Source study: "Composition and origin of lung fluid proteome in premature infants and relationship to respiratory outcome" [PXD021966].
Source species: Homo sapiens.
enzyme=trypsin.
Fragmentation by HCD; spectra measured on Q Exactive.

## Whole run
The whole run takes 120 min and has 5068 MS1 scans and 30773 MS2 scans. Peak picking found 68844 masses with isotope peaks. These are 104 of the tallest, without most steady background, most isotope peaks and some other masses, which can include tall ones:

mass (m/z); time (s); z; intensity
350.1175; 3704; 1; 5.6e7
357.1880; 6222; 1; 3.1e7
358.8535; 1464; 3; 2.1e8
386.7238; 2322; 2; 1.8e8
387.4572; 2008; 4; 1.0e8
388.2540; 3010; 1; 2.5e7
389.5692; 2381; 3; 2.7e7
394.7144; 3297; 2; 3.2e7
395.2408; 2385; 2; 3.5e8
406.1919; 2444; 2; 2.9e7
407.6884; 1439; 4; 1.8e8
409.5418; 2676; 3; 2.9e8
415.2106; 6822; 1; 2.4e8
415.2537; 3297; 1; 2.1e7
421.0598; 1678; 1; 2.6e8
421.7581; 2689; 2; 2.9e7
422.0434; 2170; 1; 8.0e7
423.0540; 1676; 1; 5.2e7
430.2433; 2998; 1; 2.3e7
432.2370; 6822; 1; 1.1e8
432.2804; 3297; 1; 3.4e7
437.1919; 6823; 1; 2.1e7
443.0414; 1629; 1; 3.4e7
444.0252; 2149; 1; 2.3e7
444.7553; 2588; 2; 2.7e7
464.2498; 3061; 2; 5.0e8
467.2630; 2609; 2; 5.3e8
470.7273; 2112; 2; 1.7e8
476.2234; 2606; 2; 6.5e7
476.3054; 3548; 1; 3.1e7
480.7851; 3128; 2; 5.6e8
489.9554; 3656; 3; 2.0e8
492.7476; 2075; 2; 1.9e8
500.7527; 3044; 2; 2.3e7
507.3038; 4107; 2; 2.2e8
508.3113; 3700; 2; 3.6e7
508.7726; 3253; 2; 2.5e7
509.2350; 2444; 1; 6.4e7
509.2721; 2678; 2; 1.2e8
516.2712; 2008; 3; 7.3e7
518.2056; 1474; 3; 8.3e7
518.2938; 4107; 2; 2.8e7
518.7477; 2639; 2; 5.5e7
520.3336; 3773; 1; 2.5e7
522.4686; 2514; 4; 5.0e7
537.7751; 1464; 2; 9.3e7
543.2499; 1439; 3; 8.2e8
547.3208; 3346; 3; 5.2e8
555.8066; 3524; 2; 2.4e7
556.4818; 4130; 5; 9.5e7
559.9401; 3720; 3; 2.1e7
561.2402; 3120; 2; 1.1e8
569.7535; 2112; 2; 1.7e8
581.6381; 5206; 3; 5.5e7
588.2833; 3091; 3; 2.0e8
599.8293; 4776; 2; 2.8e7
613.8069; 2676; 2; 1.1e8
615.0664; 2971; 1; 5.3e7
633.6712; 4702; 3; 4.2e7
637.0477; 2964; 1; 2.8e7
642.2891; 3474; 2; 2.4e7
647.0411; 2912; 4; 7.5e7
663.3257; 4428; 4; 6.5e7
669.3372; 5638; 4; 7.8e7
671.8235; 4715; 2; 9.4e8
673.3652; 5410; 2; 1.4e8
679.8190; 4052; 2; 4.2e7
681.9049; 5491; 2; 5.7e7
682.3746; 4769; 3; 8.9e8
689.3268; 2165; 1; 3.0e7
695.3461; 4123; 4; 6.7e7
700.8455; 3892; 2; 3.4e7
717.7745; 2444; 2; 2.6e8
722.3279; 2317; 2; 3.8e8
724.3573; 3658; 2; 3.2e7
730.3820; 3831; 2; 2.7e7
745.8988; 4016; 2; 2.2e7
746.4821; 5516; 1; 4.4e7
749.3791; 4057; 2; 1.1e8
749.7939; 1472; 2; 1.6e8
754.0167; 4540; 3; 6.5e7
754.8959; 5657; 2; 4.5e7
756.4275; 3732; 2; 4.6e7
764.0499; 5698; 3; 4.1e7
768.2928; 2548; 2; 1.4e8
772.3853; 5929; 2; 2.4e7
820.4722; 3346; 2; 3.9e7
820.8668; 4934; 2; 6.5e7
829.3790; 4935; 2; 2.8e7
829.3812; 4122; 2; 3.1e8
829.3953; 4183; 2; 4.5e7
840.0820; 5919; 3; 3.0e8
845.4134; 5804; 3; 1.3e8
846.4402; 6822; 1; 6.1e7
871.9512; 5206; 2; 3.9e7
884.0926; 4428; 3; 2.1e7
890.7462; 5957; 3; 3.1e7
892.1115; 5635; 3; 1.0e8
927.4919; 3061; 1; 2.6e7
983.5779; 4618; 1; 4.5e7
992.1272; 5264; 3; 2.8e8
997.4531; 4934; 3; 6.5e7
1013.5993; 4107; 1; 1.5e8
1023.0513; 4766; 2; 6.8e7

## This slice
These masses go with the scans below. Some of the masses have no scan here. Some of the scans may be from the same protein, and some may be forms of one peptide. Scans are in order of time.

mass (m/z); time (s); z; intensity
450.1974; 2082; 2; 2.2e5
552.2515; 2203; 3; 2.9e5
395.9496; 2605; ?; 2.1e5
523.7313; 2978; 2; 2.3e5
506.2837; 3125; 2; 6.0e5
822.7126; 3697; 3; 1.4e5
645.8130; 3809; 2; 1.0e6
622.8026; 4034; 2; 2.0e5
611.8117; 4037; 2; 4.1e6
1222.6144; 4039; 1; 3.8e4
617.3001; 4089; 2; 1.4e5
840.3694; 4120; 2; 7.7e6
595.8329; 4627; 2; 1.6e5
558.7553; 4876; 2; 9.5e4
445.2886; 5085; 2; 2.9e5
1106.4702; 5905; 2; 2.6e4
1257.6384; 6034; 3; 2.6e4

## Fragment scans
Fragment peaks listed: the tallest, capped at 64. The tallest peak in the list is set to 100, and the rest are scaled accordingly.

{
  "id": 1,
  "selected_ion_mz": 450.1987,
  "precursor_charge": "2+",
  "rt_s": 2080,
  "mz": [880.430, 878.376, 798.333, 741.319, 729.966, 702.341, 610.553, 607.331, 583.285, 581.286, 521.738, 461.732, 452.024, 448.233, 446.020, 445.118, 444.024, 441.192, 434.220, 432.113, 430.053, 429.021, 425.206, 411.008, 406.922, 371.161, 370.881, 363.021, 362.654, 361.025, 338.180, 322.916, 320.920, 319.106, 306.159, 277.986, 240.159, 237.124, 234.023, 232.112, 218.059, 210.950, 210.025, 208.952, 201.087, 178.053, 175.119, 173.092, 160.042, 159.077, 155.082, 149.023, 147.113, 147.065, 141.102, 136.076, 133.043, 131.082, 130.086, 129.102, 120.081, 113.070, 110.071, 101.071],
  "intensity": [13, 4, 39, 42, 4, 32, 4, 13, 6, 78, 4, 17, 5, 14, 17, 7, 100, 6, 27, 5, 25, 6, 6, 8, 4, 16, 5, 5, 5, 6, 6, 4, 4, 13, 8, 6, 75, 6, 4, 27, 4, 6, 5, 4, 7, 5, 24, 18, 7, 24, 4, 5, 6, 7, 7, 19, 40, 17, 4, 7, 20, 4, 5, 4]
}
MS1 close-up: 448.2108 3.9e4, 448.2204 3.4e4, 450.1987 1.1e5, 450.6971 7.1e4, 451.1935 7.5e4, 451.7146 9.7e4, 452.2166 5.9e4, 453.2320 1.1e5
Peptide matches:
- TGC(+57.02)FQMR, probability 0.99
Protein: Sodium-dependent phosphate transport protein 2B (SLC34A2, O95436)
Assigned peaks:
175.119,y_1
306.159,y_2
434.220,y_3
581.286,y_4
741.319,y_5
371.161,y_5²⁺
798.333,y_6
159.077,b_2
319.106,b_3
362.654,y_5-NH3²⁺
131.082,a_2
441.192,prec-H2O²⁺
101.071,Q immonium
120.081,F immonium
133.043,C(cam) immonium

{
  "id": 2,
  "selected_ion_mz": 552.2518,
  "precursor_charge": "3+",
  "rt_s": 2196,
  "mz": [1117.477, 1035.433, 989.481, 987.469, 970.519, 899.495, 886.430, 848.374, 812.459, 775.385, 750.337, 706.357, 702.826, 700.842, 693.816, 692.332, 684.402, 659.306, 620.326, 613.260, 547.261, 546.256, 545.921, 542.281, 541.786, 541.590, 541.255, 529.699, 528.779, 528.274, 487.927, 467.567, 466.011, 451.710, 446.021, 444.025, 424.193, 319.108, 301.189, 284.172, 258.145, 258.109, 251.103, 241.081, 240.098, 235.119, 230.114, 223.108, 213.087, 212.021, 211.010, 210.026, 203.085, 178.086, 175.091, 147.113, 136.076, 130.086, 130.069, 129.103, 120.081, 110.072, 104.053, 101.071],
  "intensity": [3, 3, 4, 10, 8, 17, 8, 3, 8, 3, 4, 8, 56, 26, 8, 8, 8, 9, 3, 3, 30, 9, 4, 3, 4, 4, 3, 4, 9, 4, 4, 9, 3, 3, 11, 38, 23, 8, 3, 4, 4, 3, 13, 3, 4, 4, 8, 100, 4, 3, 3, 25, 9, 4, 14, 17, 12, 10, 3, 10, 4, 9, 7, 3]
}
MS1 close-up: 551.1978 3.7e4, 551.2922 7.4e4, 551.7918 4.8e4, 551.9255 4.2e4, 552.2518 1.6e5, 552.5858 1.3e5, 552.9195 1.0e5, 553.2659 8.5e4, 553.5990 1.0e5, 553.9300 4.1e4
Peptide matches:
- SYSCQVTHEGSTVEK, probability 0.90
Protein: Immunoglobulin lambda-1 light chain (P0DOX8) (or a close relative)
Assigned peaks:
147.113,y_1
620.326,y_6
886.430,y_8
987.469,y_9
659.306,y_12²⁺
702.826,y_13²⁺
251.103,b_2
1035.433,b_9
129.103,y_1-H2O
130.086,y_1-NH3
258.145,y_2-H2O
130.069,y_2-NH3²⁺
693.816,y_13-H2O²⁺
223.108,a_2
319.108,internal-SCQ
101.071,Q immonium
110.072,H immonium
136.076,Y immonium

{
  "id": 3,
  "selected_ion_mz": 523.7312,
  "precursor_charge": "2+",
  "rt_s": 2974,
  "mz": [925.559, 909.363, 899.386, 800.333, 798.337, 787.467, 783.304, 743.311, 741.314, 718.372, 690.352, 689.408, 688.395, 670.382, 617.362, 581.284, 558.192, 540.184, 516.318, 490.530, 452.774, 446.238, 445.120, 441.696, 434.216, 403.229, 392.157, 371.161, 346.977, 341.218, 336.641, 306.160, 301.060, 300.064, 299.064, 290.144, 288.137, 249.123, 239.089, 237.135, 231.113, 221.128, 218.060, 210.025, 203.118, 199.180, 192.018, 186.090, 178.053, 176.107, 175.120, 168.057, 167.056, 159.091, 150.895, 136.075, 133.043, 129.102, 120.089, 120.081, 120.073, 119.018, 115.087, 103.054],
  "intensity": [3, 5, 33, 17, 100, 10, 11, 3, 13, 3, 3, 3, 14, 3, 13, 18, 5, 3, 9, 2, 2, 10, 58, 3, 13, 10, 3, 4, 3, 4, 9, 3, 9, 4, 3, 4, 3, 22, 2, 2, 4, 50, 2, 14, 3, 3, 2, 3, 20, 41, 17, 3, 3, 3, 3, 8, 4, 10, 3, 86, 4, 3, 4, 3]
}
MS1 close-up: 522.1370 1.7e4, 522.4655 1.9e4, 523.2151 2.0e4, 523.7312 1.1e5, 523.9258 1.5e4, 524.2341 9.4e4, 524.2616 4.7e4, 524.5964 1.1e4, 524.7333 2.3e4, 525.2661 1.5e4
Against scan 1, the neutral mass is about 147.06 Da heavier. Shared peaks include scan 1's y_1, y_2, y_3, y_4, y_5²⁺ and y_6.
Peptide matches:
- FTGC(+57.02)FQMR, probability 0.99
Protein: Sodium-dependent phosphate transport protein 2B (SLC34A2, O95436)
Assigned peaks:
175.120,y_1
306.160,y_2
434.216,y_3
581.284,y_4
371.161,y_5²⁺
798.337,y_6
899.386,y_7
249.123,b_2
231.113,b_2-H2O
288.137,b_3-H2O
221.128,a_2
218.060,internal-GC(+57.02)
120.081,F immonium
133.043,C(cam) immonium

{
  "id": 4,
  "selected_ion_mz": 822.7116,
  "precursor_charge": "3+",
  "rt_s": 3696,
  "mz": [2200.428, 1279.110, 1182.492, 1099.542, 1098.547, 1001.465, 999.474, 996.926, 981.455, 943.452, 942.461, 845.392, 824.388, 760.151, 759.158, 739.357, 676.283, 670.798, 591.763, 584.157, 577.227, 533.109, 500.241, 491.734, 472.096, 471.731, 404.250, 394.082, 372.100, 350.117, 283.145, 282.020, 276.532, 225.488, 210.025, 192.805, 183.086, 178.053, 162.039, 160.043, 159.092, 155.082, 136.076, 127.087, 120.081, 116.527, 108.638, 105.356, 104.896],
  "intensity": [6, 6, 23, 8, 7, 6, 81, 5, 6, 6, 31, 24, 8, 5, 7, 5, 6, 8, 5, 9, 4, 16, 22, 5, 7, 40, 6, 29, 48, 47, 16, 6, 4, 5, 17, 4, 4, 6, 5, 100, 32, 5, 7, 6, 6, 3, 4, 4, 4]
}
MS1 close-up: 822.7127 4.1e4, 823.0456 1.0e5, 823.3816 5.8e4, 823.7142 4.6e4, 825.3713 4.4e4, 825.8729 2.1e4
Peptide matches:
- YFENGKDVNDWVGPPNDN(+0.98)GVTK, probability 0.80
- YFENGKDVNDWVGPPN(+0.98)DNGVTK, probability 0.10
Protein: Alpha-amylase 1A (AMY1A, P0DUB6)
Assigned peaks, assuming the first:
404.250,y_4
845.392,y_8
942.461,y_9
471.731,y_9²⁺
999.474,y_10
500.241,y_10²⁺
1098.547,y_11
1182.492,b_10
591.763,b_10²⁺
981.455,y_10-H2O
491.734,y_10-NH3²⁺
676.283,b_11-NH3²⁺
283.145,a_2
127.087,internal-GP-CO
155.082,internal-GP
120.081,F immonium
136.076,Y immonium
159.092,W immonium
1099.542,y_11 isotope

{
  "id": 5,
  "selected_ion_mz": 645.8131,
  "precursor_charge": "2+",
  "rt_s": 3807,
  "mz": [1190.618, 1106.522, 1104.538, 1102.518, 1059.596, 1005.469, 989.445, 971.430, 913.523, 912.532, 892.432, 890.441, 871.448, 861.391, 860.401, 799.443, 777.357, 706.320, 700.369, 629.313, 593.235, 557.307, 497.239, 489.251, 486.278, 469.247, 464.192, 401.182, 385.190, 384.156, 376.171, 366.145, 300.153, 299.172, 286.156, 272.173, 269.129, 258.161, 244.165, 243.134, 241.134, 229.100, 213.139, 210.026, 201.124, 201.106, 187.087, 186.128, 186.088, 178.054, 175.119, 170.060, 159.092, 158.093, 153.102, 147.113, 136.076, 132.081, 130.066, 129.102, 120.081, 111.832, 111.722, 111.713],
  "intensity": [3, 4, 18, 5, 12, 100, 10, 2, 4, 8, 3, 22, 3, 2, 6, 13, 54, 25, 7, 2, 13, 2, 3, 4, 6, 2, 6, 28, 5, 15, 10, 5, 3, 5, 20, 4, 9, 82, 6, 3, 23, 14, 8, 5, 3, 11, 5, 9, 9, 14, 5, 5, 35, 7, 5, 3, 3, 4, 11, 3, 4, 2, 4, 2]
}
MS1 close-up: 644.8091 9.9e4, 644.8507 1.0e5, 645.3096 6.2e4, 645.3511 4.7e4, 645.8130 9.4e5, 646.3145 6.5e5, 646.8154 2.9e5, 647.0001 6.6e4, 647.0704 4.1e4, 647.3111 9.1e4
Peptide matches:
- WVDIALEC(+57.02)ER, probability 0.99
Protein: Alpha-amylase 1A (AMY1A, P0DUB6) (or a close relative)
Assigned peaks:
175.119,y_1
464.192,y_3
593.235,y_4
706.320,y_5
777.357,y_6
890.441,y_7
1005.469,y_8
1104.538,y_9
286.156,b_2
401.182,b_3
158.093,y_1-NH3
258.161,a_2
243.134,internal-LE
300.153,internal-DIA
159.092,W immonium
Probable second peptide in the scan: NALESYAFNMK, 2+, precursor 644.31. Ions: y_1 147.113, b_2 186.088, b_3 299.172, y_7 860.401, y_8 989.445, y_9 1102.518

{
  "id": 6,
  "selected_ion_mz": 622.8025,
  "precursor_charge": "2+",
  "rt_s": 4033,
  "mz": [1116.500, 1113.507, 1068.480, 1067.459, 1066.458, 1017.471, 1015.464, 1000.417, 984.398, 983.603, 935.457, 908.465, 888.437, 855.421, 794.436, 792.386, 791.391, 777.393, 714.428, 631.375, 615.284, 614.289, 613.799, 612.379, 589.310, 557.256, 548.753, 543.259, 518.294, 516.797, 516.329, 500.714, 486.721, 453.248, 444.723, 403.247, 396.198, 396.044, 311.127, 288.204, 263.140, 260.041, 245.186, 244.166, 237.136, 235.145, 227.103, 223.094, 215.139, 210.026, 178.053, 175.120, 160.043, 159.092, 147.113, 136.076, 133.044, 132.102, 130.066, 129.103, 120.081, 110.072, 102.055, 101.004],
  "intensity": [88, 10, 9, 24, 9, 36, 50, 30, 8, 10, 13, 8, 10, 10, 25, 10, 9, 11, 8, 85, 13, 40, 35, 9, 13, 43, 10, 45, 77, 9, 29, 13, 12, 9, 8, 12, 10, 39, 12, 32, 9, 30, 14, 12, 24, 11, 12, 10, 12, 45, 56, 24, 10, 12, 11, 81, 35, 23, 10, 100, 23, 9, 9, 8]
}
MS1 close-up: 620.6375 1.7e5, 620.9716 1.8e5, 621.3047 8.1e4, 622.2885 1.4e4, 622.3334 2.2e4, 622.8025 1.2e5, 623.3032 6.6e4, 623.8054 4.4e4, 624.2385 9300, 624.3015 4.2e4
Peptide matches:
- KTC(+57.02)SVSEWII + a sodium ion in place of a proton (+21.982 Da) (site open), probability 0.90
Protein: Beta-microseminoprotein (MSMB, P08118)
Assigned peaks:
132.102,y_1
245.186,y_2
855.421,y_7
1015.464,y_8
1116.500,y_9
1000.417,b_8
500.714,b_8²⁺
1113.507,b_9
557.256,b_9²⁺
613.799,prec-H2O²⁺
614.289,prec-NH3²⁺
133.044,C(cam) immonium
159.092,W immonium

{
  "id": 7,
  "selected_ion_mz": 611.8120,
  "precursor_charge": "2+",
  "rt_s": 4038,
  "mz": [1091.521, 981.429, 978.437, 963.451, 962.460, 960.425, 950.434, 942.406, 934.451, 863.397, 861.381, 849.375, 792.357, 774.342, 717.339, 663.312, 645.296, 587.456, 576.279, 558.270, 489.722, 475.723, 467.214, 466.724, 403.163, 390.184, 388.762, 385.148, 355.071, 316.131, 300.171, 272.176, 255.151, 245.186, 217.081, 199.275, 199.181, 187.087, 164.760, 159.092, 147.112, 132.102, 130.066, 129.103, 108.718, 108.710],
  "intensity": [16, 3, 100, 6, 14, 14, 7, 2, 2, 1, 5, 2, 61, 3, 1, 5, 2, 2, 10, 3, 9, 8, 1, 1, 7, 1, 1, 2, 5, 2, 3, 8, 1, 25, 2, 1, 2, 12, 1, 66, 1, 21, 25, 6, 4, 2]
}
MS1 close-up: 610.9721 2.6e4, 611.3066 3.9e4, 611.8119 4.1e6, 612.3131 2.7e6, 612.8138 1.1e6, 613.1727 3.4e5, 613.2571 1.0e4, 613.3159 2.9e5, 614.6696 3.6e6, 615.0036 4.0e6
Against scan 6, the neutral mass is about 21.98 Da lighter. The peaks in common include scan 6's y_1 and y_2. Moved by the same mass, divided by the ion's charge: that scan's b_8 to 978.437, b_8²⁺ to 489.722, b_9 to 1091.521.
Peptide matches:
- KTC(+57.02)SVSEWII, probability 0.99
Protein: Beta-microseminoprotein (MSMB, P08118)
Assigned peaks:
132.102,y_1
245.186,y_2
390.184,b_3
576.279,b_5
663.312,b_6
792.357,b_7
978.437,b_8
489.722,b_8²⁺
1091.521,b_9
558.270,b_5-H2O
774.342,b_7-H2O
960.425,b_8-H2O
217.081,internal-SE
272.176,internal-WI-CO
300.171,internal-WI
316.131,internal-EW
403.163,internal-SEW
159.092,W immonium

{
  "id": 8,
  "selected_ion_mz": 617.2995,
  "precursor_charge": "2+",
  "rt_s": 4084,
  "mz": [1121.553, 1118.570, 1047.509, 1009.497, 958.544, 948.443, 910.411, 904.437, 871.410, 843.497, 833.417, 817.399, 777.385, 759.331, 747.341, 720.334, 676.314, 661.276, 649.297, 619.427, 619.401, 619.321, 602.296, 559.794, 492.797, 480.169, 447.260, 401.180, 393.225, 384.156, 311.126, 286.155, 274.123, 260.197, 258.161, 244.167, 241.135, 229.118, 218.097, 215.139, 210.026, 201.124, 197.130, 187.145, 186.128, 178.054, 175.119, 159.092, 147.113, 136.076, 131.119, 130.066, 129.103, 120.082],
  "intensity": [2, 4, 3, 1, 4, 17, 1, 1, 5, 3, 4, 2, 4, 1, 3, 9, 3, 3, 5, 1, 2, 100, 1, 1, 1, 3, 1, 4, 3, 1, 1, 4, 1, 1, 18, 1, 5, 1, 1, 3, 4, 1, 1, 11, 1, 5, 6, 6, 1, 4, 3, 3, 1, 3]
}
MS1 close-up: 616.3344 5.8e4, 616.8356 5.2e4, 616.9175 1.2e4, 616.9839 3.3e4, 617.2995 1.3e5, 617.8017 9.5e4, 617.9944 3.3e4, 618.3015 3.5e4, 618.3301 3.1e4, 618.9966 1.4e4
Against scan 5, the neutral mass is about 57.03 Da lighter. Shared peaks include that scan's b_2, b_3 and y_1. Shifted by that mass: that scan's y_5 to 649.297, y_6 to 720.334, y_7 to 833.417, y_8 to 948.443, y_9 to 1047.509.
Peptide matches:
- WVDIALECER, probability 0.99
Protein: Alpha-amylase 1A (AMY1A, P0DUB6) (or a close relative)
Assigned peaks:
175.119,y_1
649.297,y_5
720.334,y_6
833.417,y_7
948.443,y_8
1047.509,y_9
286.155,b_2
401.180,b_3
258.161,a_2
159.092,W immonium

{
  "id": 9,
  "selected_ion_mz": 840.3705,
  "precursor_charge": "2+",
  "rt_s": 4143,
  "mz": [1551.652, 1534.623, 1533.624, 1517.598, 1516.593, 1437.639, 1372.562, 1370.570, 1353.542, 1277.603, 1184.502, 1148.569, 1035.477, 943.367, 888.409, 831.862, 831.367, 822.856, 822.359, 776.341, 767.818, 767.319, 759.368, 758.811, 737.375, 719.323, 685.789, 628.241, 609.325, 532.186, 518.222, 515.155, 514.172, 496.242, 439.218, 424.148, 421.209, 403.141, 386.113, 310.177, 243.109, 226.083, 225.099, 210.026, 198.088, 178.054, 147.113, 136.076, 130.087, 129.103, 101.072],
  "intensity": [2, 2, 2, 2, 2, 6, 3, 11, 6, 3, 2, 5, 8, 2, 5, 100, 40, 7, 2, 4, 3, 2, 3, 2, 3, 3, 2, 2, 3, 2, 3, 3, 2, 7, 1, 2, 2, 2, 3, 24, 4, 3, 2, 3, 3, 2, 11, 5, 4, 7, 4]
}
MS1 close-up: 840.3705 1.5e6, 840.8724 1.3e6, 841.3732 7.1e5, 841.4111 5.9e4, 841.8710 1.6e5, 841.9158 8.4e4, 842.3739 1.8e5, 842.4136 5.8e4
Peptide matches:
- KESMFSWDETEYK, probability 0.90
Protein: Otoferlin (OTOF, Q9HC10)
Assigned peaks:
147.113,y_1
310.177,y_2
439.218,y_3
1551.652,y_12
1370.570,b_11
685.789,b_11²⁺
1533.624,b_12
767.319,b_12²⁺
129.103,y_1-H2O
130.087,y_1-NH3
421.209,y_3-H2O
1534.623,y_12-NH3
767.818,y_12-NH3²⁺
1353.542,b_11-NH3
1516.593,b_12-NH3
758.811,b_12-NH3²⁺
831.367,prec-H2O²⁺
831.862,prec-NH3²⁺
136.076,Y immonium
1517.598,b_12-NH3 isotope

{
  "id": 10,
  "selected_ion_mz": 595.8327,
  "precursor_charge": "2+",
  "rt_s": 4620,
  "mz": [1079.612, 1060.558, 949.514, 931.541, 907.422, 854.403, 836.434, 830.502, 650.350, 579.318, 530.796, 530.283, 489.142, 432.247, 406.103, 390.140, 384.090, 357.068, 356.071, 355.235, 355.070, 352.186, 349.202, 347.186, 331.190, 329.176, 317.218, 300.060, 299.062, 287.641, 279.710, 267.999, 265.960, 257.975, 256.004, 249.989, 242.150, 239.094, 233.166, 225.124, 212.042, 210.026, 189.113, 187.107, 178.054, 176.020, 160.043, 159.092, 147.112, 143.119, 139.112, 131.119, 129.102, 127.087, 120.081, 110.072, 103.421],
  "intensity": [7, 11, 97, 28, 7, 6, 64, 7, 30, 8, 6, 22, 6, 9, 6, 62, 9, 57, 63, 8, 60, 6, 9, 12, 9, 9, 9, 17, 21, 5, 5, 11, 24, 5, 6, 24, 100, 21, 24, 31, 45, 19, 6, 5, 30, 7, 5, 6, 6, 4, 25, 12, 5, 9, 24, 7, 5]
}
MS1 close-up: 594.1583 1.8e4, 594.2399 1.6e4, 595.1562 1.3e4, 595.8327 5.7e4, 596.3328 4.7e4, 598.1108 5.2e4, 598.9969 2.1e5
Peptide matches:
- IQLWAFDAVK, probability 0.99
Protein: Protein AMBP (AMBP, P02760)
Assigned peaks:
147.112,y_1
317.218,y_3
432.247,y_4
579.318,y_5
650.350,y_6
836.434,y_7
949.514,y_8
242.150,b_2
355.235,b_3
129.102,y_1-H2O
1060.558,y_9-NH3
530.283,y_9-H2O²⁺
225.124,b_2-NH3
120.081,F immonium
159.092,W immonium

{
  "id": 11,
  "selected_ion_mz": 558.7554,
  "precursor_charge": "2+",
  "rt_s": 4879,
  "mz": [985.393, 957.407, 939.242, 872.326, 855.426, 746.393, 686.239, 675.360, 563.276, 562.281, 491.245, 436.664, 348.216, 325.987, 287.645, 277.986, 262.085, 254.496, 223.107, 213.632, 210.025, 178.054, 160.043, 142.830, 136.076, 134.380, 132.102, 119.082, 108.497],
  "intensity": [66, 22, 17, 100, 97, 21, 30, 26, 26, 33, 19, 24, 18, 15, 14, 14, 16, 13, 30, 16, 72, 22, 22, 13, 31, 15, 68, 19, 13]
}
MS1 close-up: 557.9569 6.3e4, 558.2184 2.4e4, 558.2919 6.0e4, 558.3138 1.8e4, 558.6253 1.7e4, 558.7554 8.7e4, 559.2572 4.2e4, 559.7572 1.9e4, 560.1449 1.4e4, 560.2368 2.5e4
Relative to scan 6, this peptide measures about 128.09 Da lighter. The peaks in common include that scan's y_1 and y_7. Shifted by that mass: scan 6's b_8 to 872.326 (b_7 here), b_9 to 985.393 (b_8 here).
Peptide matches:
- TC(+57.02)SVSEWII + a sodium ion in place of a proton (+21.982 Da) (site open), probability 0.90
Protein: Beta-microseminoprotein (MSMB, P08118)
Assigned peaks:
132.102,y_1
855.426,y_7
262.085,b_2
686.239,b_6
872.326,b_7
985.393,b_8
957.407,a_8

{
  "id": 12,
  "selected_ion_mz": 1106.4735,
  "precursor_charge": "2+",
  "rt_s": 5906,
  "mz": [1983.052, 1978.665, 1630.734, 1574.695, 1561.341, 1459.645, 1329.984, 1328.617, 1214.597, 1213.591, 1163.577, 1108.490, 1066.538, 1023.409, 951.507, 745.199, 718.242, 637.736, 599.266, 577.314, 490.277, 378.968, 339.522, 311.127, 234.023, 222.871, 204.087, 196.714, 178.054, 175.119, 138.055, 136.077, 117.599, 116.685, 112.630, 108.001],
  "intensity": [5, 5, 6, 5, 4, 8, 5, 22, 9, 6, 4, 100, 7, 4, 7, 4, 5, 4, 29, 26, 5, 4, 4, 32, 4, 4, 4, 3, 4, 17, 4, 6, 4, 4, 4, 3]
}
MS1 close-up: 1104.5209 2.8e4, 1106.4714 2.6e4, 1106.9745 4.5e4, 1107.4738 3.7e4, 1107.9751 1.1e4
Peptide matches:
- YSDESGNMDFDNFISCLVR, probability 0.99
Protein: Calpain small subunit 1 (CAPNS1, P04632)
Assigned peaks:
175.119,y_1
490.277,y_4
577.314,y_5
951.507,y_8
1066.538,y_9
1213.591,y_10
1328.617,y_11
1459.645,y_12
1630.734,y_14
136.077,Y immonium

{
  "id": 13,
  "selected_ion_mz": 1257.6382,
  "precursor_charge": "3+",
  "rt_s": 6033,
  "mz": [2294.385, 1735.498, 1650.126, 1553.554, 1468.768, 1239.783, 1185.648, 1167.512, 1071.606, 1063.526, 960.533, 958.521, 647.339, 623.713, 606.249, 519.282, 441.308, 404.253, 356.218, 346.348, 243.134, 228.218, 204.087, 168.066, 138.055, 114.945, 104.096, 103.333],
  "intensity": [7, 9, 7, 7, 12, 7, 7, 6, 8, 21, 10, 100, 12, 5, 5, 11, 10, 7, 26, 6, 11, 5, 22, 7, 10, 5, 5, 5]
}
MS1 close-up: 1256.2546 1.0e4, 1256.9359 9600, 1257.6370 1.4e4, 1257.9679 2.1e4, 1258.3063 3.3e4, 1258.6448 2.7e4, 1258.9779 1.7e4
Peptide matches:
- IELLPSYSTATLIDEPTEVDDPWNLPTLQDSGIK, probability 0.90
Protein: Sodium-dependent phosphate transport protein 2B (SLC34A2, O95436)
Assigned peaks:
404.253,y_4
519.282,y_5
647.339,y_6
958.521,y_9
1071.606,y_10
1185.648,y_11
1468.768,y_13
243.134,b_2
356.218,b_3

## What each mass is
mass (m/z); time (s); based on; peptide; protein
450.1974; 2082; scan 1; TGC(+57.02)FQMR; SLC34A2
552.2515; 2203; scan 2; SYSCQVTHEGSTVEK; Immunoglobulin lambda-1 light chain (P0DOX8) (or a close relative)
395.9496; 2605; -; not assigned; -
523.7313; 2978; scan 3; FTGC(+57.02)FQMR; SLC34A2
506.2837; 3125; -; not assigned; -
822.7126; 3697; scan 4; YFENGKDVNDWVGPPNDN(+0.98)GVTK (site uncertain); AMY1A
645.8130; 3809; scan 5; WVDIALEC(+57.02)ER; AMY1A (or a close relative)
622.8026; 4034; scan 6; KTC(+57.02)SVSEWII + a sodium ion in place of a proton (+21.982 Da) (site open); MSMB
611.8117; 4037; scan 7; KTC(+57.02)SVSEWII; MSMB
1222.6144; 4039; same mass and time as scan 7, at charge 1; KTC(+57.02)SVSEWII; MSMB
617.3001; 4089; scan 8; WVDIALECER; AMY1A (or a close relative)
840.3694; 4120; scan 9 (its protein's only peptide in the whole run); KESMFSWDETEYK; OTOF (rests on one peptide)
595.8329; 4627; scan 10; IQLWAFDAVK; AMBP
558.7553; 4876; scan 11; TC(+57.02)SVSEWII with a sodium ion in place of a proton (+21.982 Da); the site is not settled; MSMB
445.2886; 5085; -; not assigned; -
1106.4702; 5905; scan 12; YSDESGNMDFDNFISCLVR; CAPNS1
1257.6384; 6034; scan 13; IELLPSYSTATLIDEPTEVDDPWNLPTLQDSGIK; SLC34A2

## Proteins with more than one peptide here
- Scans 1, 3 and 13: 3 peptides of Sodium-dependent phosphate transport protein 2B (SLC34A2, O95436). These scans cover residues 48-81 and 610-617 of its 690 residues.
- Scans 4, 5 and 8: 2 peptides of Alpha-amylase 1A (AMY1A, P0DUB6). These scans cover residues 36-45 and 362-383 of its 511 residues. 1 of the peptides could also come from a close relative.
- Scans 6, 7 and 11: 2 peptides of Beta-microseminoprotein (MSMB, P08118). These scans cover residues 105-114 of its 114 residues.